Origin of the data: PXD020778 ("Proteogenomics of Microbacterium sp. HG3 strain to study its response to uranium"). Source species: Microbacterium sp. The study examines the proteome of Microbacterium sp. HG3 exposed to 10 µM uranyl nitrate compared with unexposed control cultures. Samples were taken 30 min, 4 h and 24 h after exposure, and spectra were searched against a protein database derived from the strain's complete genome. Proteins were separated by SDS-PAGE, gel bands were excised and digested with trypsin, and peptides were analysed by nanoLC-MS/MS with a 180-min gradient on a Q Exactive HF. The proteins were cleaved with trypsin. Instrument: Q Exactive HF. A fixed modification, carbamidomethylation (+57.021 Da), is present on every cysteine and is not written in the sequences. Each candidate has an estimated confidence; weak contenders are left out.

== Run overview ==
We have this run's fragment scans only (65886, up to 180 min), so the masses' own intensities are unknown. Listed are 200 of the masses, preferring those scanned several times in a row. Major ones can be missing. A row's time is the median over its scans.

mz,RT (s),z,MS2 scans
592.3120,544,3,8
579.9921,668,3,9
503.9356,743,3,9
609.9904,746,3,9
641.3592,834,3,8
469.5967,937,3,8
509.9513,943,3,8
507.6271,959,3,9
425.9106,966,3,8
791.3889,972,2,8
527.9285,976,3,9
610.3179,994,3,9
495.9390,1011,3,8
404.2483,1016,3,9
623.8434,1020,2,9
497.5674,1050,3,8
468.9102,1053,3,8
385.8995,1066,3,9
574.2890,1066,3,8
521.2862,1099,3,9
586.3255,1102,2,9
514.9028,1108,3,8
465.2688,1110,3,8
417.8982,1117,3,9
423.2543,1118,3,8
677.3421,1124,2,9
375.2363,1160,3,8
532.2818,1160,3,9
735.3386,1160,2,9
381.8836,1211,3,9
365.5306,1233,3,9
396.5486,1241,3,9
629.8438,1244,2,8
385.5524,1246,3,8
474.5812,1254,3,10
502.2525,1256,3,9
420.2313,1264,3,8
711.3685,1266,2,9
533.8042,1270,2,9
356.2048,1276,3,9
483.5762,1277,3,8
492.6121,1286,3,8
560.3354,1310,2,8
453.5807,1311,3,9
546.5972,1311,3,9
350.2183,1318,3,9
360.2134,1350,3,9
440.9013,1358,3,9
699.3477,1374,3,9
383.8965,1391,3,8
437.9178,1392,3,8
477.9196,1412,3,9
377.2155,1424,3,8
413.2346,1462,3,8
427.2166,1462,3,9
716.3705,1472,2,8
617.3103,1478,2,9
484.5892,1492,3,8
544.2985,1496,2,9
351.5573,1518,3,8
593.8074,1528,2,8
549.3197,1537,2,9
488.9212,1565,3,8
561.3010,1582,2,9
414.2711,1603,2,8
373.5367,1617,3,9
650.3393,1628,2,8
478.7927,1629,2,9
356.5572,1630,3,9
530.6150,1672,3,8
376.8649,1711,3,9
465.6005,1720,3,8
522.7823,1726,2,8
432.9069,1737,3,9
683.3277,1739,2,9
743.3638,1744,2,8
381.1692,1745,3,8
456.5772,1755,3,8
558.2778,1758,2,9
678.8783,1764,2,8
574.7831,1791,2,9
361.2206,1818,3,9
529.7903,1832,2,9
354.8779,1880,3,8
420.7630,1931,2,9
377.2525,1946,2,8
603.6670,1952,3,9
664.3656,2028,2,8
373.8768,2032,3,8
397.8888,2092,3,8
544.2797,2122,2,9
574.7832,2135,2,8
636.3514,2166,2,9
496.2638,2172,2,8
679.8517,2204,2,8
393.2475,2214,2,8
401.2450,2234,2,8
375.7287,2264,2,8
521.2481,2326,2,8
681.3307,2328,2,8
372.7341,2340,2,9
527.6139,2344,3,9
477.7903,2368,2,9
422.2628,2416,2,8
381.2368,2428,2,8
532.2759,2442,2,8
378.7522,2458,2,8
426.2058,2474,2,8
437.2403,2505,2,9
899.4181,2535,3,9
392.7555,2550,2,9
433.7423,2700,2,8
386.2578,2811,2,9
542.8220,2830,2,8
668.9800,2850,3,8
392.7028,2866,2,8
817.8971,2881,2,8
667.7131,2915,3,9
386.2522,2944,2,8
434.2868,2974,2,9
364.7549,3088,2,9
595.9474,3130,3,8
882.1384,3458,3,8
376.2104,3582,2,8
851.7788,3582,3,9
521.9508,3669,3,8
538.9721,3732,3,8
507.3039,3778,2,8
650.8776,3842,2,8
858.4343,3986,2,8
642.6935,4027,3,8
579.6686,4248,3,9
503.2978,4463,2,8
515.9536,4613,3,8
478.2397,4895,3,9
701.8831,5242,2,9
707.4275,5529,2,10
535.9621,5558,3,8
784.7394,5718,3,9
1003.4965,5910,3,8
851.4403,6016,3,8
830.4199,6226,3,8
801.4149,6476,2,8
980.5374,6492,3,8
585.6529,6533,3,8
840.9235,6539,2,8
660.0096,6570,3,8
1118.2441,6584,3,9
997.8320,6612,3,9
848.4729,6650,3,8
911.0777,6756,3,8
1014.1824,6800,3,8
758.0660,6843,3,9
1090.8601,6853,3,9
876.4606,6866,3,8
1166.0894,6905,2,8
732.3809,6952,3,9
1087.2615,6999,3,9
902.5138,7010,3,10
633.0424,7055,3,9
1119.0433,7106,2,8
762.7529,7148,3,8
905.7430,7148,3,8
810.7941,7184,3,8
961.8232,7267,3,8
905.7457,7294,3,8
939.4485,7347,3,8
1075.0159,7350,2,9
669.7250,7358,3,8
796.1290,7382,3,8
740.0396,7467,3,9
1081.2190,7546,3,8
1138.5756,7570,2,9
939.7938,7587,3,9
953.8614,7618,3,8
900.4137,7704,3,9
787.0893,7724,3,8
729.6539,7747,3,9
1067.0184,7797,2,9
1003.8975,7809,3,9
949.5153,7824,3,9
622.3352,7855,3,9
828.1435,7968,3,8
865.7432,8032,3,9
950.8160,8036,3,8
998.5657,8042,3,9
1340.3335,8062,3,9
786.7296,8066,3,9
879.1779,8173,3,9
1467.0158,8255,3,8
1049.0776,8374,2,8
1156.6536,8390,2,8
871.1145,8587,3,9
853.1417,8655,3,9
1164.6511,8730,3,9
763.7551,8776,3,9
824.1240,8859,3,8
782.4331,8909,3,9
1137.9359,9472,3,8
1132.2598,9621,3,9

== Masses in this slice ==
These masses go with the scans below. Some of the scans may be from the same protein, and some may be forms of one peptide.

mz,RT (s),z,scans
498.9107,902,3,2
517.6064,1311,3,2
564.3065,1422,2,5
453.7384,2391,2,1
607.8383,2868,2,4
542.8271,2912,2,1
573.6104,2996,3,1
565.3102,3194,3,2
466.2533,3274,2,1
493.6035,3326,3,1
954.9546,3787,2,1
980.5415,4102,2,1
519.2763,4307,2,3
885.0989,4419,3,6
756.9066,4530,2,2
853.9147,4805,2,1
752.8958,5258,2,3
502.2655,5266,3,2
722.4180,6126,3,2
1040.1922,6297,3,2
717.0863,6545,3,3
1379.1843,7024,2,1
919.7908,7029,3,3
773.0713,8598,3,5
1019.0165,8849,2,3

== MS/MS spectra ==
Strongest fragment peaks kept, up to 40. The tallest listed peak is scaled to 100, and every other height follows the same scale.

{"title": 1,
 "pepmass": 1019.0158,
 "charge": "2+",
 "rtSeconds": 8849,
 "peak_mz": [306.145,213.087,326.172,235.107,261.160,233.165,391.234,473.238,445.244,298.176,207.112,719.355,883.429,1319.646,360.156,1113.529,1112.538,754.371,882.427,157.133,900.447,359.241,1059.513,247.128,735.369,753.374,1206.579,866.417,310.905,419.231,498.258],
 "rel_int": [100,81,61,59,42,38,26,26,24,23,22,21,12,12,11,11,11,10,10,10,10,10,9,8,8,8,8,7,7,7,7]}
Fragment matches: 207.112 [a2], 235.107 [b2], 247.128 [y2], 306.145 [b3], 326.172 [int PDI], 360.156 [int FPD], 391.234 [a4], 419.231 [b4], 473.238 [int LFPD], 498.258 [int PDTAL], 719.355 [y6], 866.417 [y7]
ID: YAAIPGTPDTALFPDIFLD
Estimated probability: 90%

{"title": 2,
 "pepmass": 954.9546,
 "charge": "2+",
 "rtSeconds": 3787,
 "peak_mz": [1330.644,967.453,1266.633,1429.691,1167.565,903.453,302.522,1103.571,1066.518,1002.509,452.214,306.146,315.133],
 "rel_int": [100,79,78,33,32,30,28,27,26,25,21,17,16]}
Fragment matches: 306.146 [int TGF], 315.133 [b4-H2O], 903.453 [y9-CH4SO], 967.453 [y9], 1066.518 [y10], 1103.571 [y11-CH4SO], 1167.565 [y11], 1266.633 [y12-CH4SO], 1330.644 [y12], 1429.691 [y13]
ID: SSTGFVYTVSTM[Oxidation]GITGER
Estimated probability: 90%

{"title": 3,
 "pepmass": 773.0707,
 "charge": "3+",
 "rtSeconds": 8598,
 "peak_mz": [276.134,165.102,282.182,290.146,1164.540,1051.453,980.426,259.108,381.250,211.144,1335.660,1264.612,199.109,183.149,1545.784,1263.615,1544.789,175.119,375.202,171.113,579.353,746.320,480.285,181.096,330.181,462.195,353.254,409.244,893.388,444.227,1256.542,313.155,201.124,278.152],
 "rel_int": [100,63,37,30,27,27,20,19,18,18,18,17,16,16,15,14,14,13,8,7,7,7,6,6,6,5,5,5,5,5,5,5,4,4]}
Fragment matches: 171.113 [int AV], 175.119 [y1], 181.096 [int PT-H2O], 183.149 [int LP-CO], 199.109 [int PT], 201.124 [int SL], 211.144 [int LP], 259.108 [b2-NH3], 276.134 [b2], 282.182 [int PLA], 290.146 [y2], 375.202 [b3], 381.250 [int PLAV], 409.244 [int LPTP], 444.227 [b4-H2O], 462.195 [y4], 480.285 [int PTPLA], 579.353 [int PTPLAV], 746.320 [y6], 893.388 [y7], 980.426 [y8], 1051.453 [y9], 1164.540 [y10], 1263.615 [y11], 1264.612 [y11 iso1], 1544.789 [y14], 1545.784 [y14 iso1]
ID: FQVSLPTPLAVIASFFHGDDR
Estimated probability: 99%

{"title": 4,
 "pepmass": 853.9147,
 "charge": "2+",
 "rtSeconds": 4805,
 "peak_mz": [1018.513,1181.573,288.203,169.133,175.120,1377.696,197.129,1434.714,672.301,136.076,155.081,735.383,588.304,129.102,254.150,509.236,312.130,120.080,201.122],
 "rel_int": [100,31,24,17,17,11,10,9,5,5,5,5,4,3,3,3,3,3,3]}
Fragment matches: 120.080 [immonium F], 136.076 [immonium Y], 155.081 [int GP], 169.133 [int PV-CO], 175.120 [y1], 197.129 [int PV], 254.150 [int GPV], 288.203 [y2], 312.130 [b4-H2O], 509.236 [b6-NH3], 588.304 [y5], 672.301 [b7-NH3], 735.383 [y6], 1018.513 [y8], 1181.573 [y9], 1377.696 [y11], 1434.714 [y12]
ID: GNTGPVYPWFGQDIR
Estimated probability: 99%

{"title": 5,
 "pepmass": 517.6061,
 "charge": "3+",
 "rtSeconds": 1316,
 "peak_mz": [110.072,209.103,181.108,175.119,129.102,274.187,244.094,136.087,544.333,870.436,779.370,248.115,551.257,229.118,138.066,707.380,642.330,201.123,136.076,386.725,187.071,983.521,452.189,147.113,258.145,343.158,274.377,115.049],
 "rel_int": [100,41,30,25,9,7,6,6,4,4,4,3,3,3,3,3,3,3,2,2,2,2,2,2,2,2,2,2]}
Fragment matches: 110.072 [immonium H], 115.049 [int GG], 175.119 [y1], 181.108 [a2], 187.071 [int GE], 201.123 [int EV-CO], 209.103 [b2], 229.118 [int EV], 244.094 [int GGE], 248.115 [b3-H2O], 343.158 [int IDN], 386.725 [y6²⁺], 452.189 [b5], 544.333 [y4], 551.257 [b6], 642.330 [y5-NH3], 707.380 [y13²⁺], 779.370 [b8], 870.436 [y7-NH3], 983.521 [y8-NH3]
ID: HAGGEVLDIDNVRR
Estimated probability: 99%

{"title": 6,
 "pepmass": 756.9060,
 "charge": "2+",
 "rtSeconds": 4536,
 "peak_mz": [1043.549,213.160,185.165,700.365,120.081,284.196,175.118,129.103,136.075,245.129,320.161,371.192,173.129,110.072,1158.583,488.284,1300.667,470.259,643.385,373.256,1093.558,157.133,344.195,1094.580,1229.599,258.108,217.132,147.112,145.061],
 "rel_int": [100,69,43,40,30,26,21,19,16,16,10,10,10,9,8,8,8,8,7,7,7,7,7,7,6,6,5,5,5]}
Fragment matches: 120.081 [immonium F], 175.118 [y1], 185.165 [a2], 213.160 [b2], 217.132 [int PF-CO], 245.129 [int PF], 258.108 [int AAD], 284.196 [b3], 344.195 [int PFV], 371.192 [int LAAD], 373.256 [y3], 470.259 [b5], 488.284 [y4], 700.365 [y6], 1043.549 [y9], 1158.583 [y10], 1229.599 [y11], 1300.667 [y12]
ID: VLAADPFVPDDVVR
Estimated probability: 99%

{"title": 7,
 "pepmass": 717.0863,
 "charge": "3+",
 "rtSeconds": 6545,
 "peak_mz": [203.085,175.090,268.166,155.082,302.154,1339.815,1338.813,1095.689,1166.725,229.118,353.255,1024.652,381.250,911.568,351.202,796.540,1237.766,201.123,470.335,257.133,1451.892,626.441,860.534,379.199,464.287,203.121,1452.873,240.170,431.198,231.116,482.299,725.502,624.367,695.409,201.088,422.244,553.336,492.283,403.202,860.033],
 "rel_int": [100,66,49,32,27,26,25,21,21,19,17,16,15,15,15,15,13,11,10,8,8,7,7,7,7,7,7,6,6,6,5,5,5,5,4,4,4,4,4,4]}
Fragment matches: 155.082 [int PG], 175.090 [a2], 201.123 [int VE-CO], 203.085 [b2], 203.121 [int MV-CO], 229.118 [int VE], 231.116 [int MV], 268.166 [int PGL], 302.154 [b3], 381.250 [int PGLI], 403.202 [a4], 431.198 [b4], 470.335 [y4], 482.299 [int PGLIT], 553.336 [int PGLITA], 626.441 [y5], 725.502 [y6], 796.540 [y7], 860.033 [y17²⁺], 860.534 [y17²⁺ iso1], 911.568 [y8], 1024.652 [y9], 1095.689 [y10], 1166.725 [y11], 1237.766 [y12], 1338.813 [y13], 1339.815 [y13 iso1], 1451.892 [y14]
ID: AMVEPGLITAAALDAVRPLIK
Estimated probability: 99%

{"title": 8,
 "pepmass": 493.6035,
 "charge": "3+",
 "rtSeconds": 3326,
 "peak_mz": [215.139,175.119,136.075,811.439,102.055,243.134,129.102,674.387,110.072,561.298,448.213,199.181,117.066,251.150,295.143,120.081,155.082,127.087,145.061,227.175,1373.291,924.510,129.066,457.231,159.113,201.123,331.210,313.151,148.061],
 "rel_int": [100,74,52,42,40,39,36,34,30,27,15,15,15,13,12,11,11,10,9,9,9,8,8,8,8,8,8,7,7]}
Fragment matches: 102.055 [immonium E], 110.072 [immonium H], 127.087 [int GP-CO], 155.082 [int GP], 175.119 [y1], 199.181 [int LL-CO], 215.139 [a2], 227.175 [int LL], 243.134 [b2], 251.150 [int LH], 313.151 [int GPSA], 448.213 [y4], 561.298 [y5], 674.387 [y6], 811.439 [y7], 924.510 [y8]
ID: LEGPSALHLLGTDR
Estimated probability: 99%

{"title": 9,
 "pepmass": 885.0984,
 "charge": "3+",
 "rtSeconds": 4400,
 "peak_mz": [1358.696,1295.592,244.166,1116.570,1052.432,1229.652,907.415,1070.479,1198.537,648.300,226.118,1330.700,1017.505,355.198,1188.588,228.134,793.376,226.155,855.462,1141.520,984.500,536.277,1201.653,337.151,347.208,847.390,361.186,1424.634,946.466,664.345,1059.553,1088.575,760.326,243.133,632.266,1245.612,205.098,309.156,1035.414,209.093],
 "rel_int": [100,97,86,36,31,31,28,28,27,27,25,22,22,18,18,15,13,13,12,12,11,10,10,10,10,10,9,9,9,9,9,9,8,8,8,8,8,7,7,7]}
Fragment matches: 205.098 [int GF], 226.118 [int PGA], 226.155 [y2-H2O], 228.134 [b3], 243.133 [int LE], 244.166 [y2], 355.198 [y3-H2O], 536.277 [y4], 632.266 [int PGAYNE], 648.300 [y11²⁺], 793.376 [y6], 907.415 [y7], 1017.505 [b9], 1070.479 [y8], 1088.575 [a10], 1116.570 [b10], 1141.520 [y9], 1198.537 [y10], 1201.653 [a11], 1229.652 [b11], 1295.592 [y11], 1330.700 [a12], 1358.696 [b12], 1424.634 [y12]
ID: GIGFEVEREVLEPGAYNEQYEPK
Estimated probability: 99%

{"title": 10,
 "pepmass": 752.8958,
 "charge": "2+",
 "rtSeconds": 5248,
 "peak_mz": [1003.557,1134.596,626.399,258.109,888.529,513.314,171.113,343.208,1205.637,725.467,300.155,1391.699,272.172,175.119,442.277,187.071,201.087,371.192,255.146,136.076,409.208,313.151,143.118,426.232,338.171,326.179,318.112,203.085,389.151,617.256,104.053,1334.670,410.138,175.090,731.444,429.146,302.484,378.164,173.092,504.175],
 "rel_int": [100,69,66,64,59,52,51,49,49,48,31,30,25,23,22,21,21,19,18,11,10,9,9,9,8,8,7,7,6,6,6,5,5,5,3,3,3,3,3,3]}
Fragment matches: 104.053 [immonium M], 136.076 [immonium Y], 143.118 [a2], 171.113 [b2], 173.092 [int EA-CO], 175.090 [int AM-CO], 175.119 [y1], 187.071 [int GE], 201.087 [int EA], 203.085 [int AM], 255.146 [y2-NH3], 258.109 [int GEA], 272.172 [y2], 300.155 [b3], 318.112 [int AMD], 326.179 [y3-NH3], 343.208 [y3], 371.192 [b4], 378.164 [int DYV], 389.151 [int GEAM], 410.138 [int MDY], 442.277 [y4], 513.314 [y5], 617.256 [b6], 626.399 [y6], 725.467 [y7], 888.529 [y8], 1003.557 [y9], 1134.596 [y10], 1205.637 [y11], 1334.670 [y12], 1391.699 [y13]
ID: IGEAMDYVLAVAPR
Estimated probability: 99%

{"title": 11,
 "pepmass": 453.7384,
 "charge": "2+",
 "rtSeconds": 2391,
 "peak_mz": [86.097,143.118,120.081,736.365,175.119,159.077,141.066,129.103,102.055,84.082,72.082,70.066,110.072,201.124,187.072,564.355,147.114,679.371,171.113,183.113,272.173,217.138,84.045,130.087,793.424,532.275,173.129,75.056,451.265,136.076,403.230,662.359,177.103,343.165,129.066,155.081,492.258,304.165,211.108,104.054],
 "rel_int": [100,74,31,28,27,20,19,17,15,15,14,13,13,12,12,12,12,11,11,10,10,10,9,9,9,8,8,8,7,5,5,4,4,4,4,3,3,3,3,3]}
Fragment matches: 72.082 [immonium V], 84.045 [immonium E-H2O], 86.097 [immonium L/I], 102.055 [immonium E], 120.081 [immonium F], 143.118 [a2], 171.113 [b2], 175.119 [y1], 304.165 [y2], 403.230 [y3], 532.275 [y4], 736.365 [y6]
ID: GIGFEVER
Estimated probability: 99%

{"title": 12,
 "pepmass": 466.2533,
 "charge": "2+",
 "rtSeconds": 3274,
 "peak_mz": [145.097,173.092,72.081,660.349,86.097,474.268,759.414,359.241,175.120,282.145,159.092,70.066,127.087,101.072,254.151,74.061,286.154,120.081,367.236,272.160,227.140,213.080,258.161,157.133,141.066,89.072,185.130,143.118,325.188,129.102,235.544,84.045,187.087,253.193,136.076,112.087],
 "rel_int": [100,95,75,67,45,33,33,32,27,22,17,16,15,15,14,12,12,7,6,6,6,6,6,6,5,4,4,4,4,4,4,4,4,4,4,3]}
Fragment matches: 72.081 [immonium V], 74.061 [a1], 86.097 [immonium L/I], 112.087 [immonium R-NH3], 145.097 [a2], 157.133 [int LA-CO], 159.092 [immonium W], 173.092 [b2], 175.120 [y1], 185.130 [int LA], 254.151 [b3-H2O], 258.161 [int VW-CO], 272.160 [b3], 286.154 [int VW], 359.241 [y3], 474.268 [y4], 660.349 [y5], 759.414 [y6]
ID: TAVWDLAR
Estimated probability: 99%

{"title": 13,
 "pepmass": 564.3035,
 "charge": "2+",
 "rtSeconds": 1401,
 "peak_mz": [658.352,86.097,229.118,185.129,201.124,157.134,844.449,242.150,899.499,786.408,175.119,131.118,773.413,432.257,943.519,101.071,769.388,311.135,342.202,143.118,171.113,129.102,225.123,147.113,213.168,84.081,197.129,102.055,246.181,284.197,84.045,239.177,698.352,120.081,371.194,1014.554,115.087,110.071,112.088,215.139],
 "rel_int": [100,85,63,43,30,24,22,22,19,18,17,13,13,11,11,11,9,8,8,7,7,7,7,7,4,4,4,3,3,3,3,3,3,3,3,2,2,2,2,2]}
Fragment matches: 84.045 [immonium E-H2O], 86.097 [immonium L/I], 101.071 [immonium Q], 102.055 [immonium E], 112.088 [immonium R-NH3], 175.119 [y1], 201.124 [a2], 229.118 [b2], 242.150 [int IQ], 342.202 [b3], 371.194 [int EIQ], 432.257 [y4], 658.352 [y6], 769.388 [y7-NH3], 786.408 [y7], 899.499 [y8]
ID: VEIQPEASVR
Estimated probability: 90%
Probable co-eluting peptide: IAVADGQQVVK (2+), giving 147.113 [y1], 185.129 [b2], 246.181 [y2], 284.197 [b3], 773.413 [y7], 844.449 [y8], 943.519 [y9], 1014.554 [y10]

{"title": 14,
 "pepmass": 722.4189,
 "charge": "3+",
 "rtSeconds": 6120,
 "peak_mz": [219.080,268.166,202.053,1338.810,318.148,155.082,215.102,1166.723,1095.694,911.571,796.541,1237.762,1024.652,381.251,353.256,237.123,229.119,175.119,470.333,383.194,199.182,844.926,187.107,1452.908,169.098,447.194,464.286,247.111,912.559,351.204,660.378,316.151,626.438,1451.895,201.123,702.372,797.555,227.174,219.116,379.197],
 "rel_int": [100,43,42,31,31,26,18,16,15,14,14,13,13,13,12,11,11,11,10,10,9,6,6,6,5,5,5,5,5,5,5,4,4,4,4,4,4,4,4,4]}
Compared with scan 7, the neutral mass is about 16.00 Da heavier. Shared peaks include that scan's y7, y8, y9, y10, y11, y12, y13 and y14. Shifted by that mass: that scan's b2 to 219.080, b3 to 318.148, b4 to 447.194.
Fragment matches: 155.082 [b2-CH4SO], 199.182 [int LI-CO], 201.123 [int VE-CO], 219.080 [b2], 219.116 [int M[Oxidation]V-CO], 227.174 [int LI], 229.119 [int VE], 247.111 [int M[Oxidation]V], 268.166 [int PGL], 318.148 [b3], 381.251 [int PGLI], 383.194 [b4-CH4SO], 447.194 [b4], 470.333 [y4], 626.438 [y5], 796.541 [y7], 911.571 [y8], 1024.652 [y9], 1095.694 [y10], 1166.723 [y11], 1237.762 [y12], 1338.810 [y13], 1451.895 [y14], 1452.908 [y14 iso1]
ID: AM[Oxidation]VEPGLITAAALDAVRPLIK
Estimated probability: 99%

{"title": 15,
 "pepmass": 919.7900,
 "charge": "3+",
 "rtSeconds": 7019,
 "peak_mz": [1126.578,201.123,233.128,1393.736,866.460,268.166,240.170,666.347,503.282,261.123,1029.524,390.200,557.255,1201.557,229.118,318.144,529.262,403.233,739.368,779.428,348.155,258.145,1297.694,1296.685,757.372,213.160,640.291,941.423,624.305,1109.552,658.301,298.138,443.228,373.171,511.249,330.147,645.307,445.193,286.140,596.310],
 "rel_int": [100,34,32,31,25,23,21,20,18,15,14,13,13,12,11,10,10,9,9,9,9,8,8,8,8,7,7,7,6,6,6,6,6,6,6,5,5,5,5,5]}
Fragment matches: 201.123 [a2], 229.118 [b2], 233.128 [int YP-CO], 258.145 [a3], 261.123 [int YP], 268.166 [int PGL], 286.140 [b3], 318.144 [int YPG], 330.147 [int PYS-H2O], 348.155 [int PYS], 373.171 [y3-NH3], 390.200 [y3], 445.193 [int DSIE], 503.282 [y4], 529.262 [a6], 557.255 [b6], 624.305 [int PYSLY], 640.291 [b7-H2O], 658.301 [b7], 666.347 [y5], 739.368 [b8-H2O], 757.372 [b8], 779.428 [y6], 866.460 [y7], 941.423 [b10-H2O], 1029.524 [y8], 1109.552 [y9-NH3], 1126.578 [y9], 1201.557 [b12], 1296.685 [y11], 1297.694 [y11 iso1], 1393.736 [y12]
ID: DLGDGVTVDSIEYPGLPYSLYLNEK
Estimated probability: 99%

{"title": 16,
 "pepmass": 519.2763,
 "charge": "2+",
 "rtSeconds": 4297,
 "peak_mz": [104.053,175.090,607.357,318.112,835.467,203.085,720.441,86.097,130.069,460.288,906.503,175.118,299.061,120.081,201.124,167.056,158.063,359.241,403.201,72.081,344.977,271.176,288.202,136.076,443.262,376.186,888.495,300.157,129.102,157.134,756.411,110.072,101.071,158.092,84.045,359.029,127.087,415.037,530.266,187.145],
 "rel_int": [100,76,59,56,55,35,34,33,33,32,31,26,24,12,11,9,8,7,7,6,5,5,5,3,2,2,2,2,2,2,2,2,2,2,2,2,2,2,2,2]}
Fragment matches: 86.097 [immonium L/I], 104.053 [immonium M], 120.081 [immonium F], 158.092 [y1-NH3], 175.090 [a2], 175.118 [y1], 203.085 [b2], 271.176 [y2-NH3], 288.202 [y2], 300.157 [int ADL], 318.112 [b3], 359.241 [y3], 376.186 [int DLF], 443.262 [y4-NH3], 460.288 [y4], 607.357 [y5], 720.441 [y6], 835.467 [y7], 888.495 [y8-H2O], 906.503 [y8]
ID: MADLFTAIR
Estimated probability: 99%

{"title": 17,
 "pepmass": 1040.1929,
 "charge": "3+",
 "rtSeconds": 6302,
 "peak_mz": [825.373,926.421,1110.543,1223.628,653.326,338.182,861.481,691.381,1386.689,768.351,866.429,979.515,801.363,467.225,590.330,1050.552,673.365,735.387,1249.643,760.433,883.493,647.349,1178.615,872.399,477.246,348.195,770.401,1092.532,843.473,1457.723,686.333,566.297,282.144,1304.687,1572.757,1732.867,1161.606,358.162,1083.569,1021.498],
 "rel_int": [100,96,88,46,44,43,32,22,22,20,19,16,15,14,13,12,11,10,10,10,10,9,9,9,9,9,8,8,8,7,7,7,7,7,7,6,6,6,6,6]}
Fragment matches: 338.182 [y2], 348.195 [int AYL], 358.162 [int LED], 467.225 [y3], 477.246 [int PLHE], 566.297 [y4], 590.330 [int PLHEL], 647.349 [b6], 653.326 [y5], 691.381 [int PLHELT], 760.433 [b7], 768.351 [y6], 825.373 [y7], 843.473 [b8-H2O], 861.481 [b8], 926.421 [y8], 1021.498 [y9-H2O], 1092.532 [y10-H2O], 1110.543 [y10], 1223.628 [y11], 1304.687 [b13], 1386.689 [y12], 1457.723 [y13], 1572.757 [y14], 1732.867 [b17]
ID: GIPLHELTPTTGSLEDAYLALTGDSVEYR
Estimated probability: 99%

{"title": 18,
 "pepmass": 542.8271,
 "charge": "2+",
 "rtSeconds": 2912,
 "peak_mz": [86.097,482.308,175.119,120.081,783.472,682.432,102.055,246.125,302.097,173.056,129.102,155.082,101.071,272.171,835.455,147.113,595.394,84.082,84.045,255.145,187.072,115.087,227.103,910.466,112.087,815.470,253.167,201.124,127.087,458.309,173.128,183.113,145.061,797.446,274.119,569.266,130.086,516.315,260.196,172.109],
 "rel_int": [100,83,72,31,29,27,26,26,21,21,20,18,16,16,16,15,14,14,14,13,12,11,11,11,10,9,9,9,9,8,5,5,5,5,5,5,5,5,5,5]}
Fragment matches: 84.045 [immonium E-H2O], 86.097 [immonium L/I], 102.055 [immonium E], 112.087 [immonium R-NH3], 175.119 [y1], 253.167 [b2-NH3], 458.309 [y4], 682.432 [y6-H2O], 797.446 [b7], 815.470 [y7]
ID: LRDLEGLLR
Estimated probability: 98%
Probable co-eluting peptide: DGETSLPLPR (2+), giving 173.056 [b2], 272.171 [y2], 302.097 [b3], 482.308 [y4], 595.394 [y5], 783.472 [y7]

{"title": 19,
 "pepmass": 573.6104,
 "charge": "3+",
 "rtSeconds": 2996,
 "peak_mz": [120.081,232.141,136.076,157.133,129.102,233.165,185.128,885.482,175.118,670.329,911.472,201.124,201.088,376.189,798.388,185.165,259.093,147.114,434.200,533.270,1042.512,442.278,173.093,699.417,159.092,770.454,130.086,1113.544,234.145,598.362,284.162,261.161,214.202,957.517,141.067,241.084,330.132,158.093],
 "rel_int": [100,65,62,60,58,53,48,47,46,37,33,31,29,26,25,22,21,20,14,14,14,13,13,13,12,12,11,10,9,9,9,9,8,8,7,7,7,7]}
Fragment matches: 136.076 [immonium Y], 157.133 [a2], 158.093 [y1-NH3], 173.093 [int AE-CO], 175.118 [y1], 185.128 [b2], 201.088 [int AE], 232.141 [y2], 241.084 [int EE-H2O], 259.093 [int EE], 330.132 [int AEE], 434.200 [y4], 533.270 [y5], 670.329 [y6], 798.388 [y7], 911.472 [y8], 1042.512 [y9], 1113.544 [y10]
ID: IAEEYAMLQHVSDGR
Estimated probability: 99%
Probable co-eluting peptide: FLDATGVPVAR (2+), giving 261.161 [b2], 376.189 [b3], 442.278 [y4], 699.417 [y7], 770.454 [y8], 885.482 [y9]

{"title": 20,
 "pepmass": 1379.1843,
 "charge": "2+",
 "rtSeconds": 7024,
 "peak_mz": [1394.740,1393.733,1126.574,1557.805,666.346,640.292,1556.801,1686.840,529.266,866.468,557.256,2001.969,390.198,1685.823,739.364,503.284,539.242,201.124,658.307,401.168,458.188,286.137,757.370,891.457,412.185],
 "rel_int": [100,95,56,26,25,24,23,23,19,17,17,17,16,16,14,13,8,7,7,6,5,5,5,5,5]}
Same neutral mass as scan 15, in a different charge state and at about the same time. Shared peaks include scan 15's b7, b8, y3, y4, y5, y7, y9 and y12.
Fragment matches: 201.124 [a2], 286.137 [b3], 390.198 [y3], 401.168 [b4], 458.188 [b5], 503.284 [y4], 539.242 [b6-H2O], 557.256 [b6], 640.292 [b7-H2O], 658.307 [b7], 666.346 [y5], 739.364 [b8-H2O], 757.370 [b8], 866.468 [y7], 891.457 [y15-NH3²⁺], 1126.574 [y9], 1393.733 [y12], 1394.740 [y12 iso1], 1556.801 [y13], 1557.805 [y13 iso1], 1685.823 [y14], 1686.840 [y14 iso1]
ID: DLGDGVTVDSIEYPGLPYSLYLNEK
Estimated probability: 99%

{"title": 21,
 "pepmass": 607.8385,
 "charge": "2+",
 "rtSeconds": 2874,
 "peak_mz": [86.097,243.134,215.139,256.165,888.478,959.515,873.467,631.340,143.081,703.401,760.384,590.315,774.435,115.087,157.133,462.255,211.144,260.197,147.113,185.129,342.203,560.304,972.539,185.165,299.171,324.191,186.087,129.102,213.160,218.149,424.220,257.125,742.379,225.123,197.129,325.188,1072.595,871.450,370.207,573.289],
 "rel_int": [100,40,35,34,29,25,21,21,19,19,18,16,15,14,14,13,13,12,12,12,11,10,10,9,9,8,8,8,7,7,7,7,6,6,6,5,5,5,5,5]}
Fragment matches: 86.097 [immonium L/I], 115.087 [a2], 129.102 [y1-H2O], 143.081 [b2], 147.113 [y1], 157.133 [int AL-CO], 185.129 [int AL], 186.087 [int AN], 256.165 [b3], 257.125 [int ANA], 260.197 [y2], 299.171 [int LAN], 370.207 [int ALAN], 424.220 [b5-NH3], 462.255 [y4], 573.289 [y5-NH3], 590.315 [y5], 703.401 [y6], 774.435 [y7], 871.450 [y8-NH3], 888.478 [y8], 959.515 [y9], 1072.595 [y10]
ID: AALANAIQSDLK
Estimated probability: 99%

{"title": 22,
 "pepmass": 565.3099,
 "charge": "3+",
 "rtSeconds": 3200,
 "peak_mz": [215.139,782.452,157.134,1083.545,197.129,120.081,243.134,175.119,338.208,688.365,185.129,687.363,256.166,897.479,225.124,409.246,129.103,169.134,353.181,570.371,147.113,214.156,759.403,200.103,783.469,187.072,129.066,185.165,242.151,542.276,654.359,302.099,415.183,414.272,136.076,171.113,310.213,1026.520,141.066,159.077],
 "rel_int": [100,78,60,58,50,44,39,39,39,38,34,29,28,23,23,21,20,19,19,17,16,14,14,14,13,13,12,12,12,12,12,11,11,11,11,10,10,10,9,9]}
Fragment matches: 129.103 [y1-H2O], 147.113 [y1], 157.134 [int LA-CO], 159.077 [int GE-CO], 171.113 [int IG], 185.129 [int LA], 187.072 [int GE], 215.139 [a2], 225.124 [b2-H2O], 242.151 [int AIG], 243.134 [b2], 256.166 [int LAA], 302.099 [int GED], 338.208 [b3-H2O], 409.246 [b4-H2O], 414.272 [y4], 415.183 [int IGED], 542.276 [y10²⁺], 570.371 [y5], 782.452 [y7], 897.479 [y8], 1026.520 [y9], 1083.545 [y10]
ID: ELLAAIGEDPDRPGLK
Estimated probability: 99%

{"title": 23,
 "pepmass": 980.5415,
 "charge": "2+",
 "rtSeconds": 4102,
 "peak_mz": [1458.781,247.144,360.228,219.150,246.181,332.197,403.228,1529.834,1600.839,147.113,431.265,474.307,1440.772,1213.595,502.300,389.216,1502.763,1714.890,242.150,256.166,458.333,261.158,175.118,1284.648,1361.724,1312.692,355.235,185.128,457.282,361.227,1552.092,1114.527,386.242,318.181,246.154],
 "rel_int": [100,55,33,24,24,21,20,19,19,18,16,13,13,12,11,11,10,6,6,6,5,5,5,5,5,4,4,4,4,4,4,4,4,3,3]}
Fragment matches: 147.113 [y1], 185.128 [int LA], 219.150 [a2], 246.181 [y2], 247.144 [b2], 256.166 [int LAA], 261.158 [int FL], 332.197 [int FLA], 360.228 [b3], 431.265 [b4], 458.333 [y4], 474.307 [a5], 502.300 [b5], 1361.724 [y12], 1440.772 [y13-H2O], 1458.781 [y13], 1600.839 [y15], 1714.890 [b16]
ID: VFLAAPTSSDERLDLVVK
Estimated probability: 90%

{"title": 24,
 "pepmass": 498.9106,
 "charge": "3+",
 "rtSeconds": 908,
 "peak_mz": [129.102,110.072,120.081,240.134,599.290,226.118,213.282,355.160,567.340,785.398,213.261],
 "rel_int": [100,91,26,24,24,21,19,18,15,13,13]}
Fragment matches: 110.072 [immonium H], 120.081 [immonium F], 599.290 [y4], 785.398 [y6]
ID: KM[Oxidation]HEAPSVFNYR
Estimated probability: 60%

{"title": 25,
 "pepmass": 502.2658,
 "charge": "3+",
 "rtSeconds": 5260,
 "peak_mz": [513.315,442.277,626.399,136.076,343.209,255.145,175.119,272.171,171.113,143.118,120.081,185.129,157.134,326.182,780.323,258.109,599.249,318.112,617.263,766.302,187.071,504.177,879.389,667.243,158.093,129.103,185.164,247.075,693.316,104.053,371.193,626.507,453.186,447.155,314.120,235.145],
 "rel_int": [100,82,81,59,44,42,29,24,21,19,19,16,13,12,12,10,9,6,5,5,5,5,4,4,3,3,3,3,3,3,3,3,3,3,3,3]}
The same neutral mass as scan 10, at another charge and at about the same time. Shared peaks include scan 10's b4, b6, y1, y2, y3, y4, y5 and y6.
Fragment matches: 104.053 [immonium M], 136.076 [immonium Y], 143.118 [a2], 157.134 [int LA-CO], 158.093 [y1-NH3], 171.113 [b2], 175.119 [y1], 185.129 [int LA], 187.071 [int GE], 247.075 [int MD], 255.145 [y2-NH3], 258.109 [int GEA], 272.171 [y2], 318.112 [int AMD], 326.182 [y3-NH3], 343.209 [y3], 371.193 [b4], 442.277 [y4], 447.155 [int EAMD], 513.315 [y5], 599.249 [b6-H2O], 617.263 [b6], 626.399 [y6], 780.323 [b7], 879.389 [b8]
ID: IGEAMDYVLAVAPR
Estimated probability: 99%

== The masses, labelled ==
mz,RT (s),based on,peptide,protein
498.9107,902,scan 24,KM[Oxidation]HEAPSVFNYR (uncertain),"map, if the peptide is right"
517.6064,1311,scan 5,HAGGEVLDIDNVRR,-
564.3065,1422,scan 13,VEIQPEASVR,a variant or close relative of Peptide ABC transporter substrate-binding protein (A0A4Y4B2U1)
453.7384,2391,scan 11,GIGFEVER,Peptide ABC transporter substrate-binding protein (A0A4Y4B2U1)
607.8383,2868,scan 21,AALANAIQSDLK,Peptide ABC transporter substrate-binding protein (A0A4Y4B2U1)
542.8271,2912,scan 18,LRDLEGLLR,-
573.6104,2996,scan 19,IAEEYAMLQHVSDGR,LLM class flavin-dependent oxidoreductase (A0AAD3X4C8)
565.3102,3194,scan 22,ELLAAIGEDPDRPGLK,-
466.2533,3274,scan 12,TAVWDLAR,-
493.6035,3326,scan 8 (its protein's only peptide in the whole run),LEGPSALHLLGTDR,ABC transporter permease (A0ACD4B5T7) (rests on one peptide)
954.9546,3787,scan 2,SSTGFVYTVSTM[Oxidation]GITGER,trpA
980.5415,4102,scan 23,VFLAAPTSSDERLDLVVK,trpA
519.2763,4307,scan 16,MADLFTAIR,trpA
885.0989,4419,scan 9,GIGFEVEREVLEPGAYNEQYEPK,Peptide ABC transporter substrate-binding protein (A0A4Y4B2U1)
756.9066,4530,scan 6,VLAADPFVPDDVVR,-
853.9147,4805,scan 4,GNTGPVYPWFGQDIR,LLM class flavin-dependent oxidoreductase (A0AAD3X4C8)
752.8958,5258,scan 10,IGEAMDYVLAVAPR,-
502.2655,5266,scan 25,IGEAMDYVLAVAPR,-
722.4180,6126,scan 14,AM[Oxidation]VEPGLITAAALDAVRPLIK,map
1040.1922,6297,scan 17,GIPLHELTPTTGSLEDAYLALTGDSVEYR,-
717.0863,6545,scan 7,AMVEPGLITAAALDAVRPLIK,map
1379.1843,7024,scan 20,DLGDGVTVDSIEYPGLPYSLYLNEK,a variant or close relative of Peptide ABC transporter substrate-binding protein (A0A4Y4B2U1)
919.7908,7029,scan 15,DLGDGVTVDSIEYPGLPYSLYLNEK,a variant or close relative of Peptide ABC transporter substrate-binding protein (A0A4Y4B2U1)
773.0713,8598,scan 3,FQVSLPTPLAVIASFFHGDDR,-
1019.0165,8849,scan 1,YAAIPGTPDTALFPDIFLD,-

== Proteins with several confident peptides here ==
- Scans 2, 16 and 23: 3 peptides of Tryptophan synthase alpha chain (trpA, A0AAJ5VEB7, Microbacterium maritypicum). These scans cover residues 78-86 and 150-185 of its 267 residues.
- Scans 4 and 19: 2 peptides of LLM class flavin-dependent oxidoreductase (F6W70_06900, A0AAD3X4C8, Microbacterium maritypicum). These scans cover residues 100-114 and 122-136 of its 408 residues.
- Scans 9, 11, 13, 15, 20 and 21: 5 peptides of Peptide ABC transporter substrate-binding protein (MLI01_09800, A0A4Y4B2U1, Microbacterium maritypicum) or of its close relatives.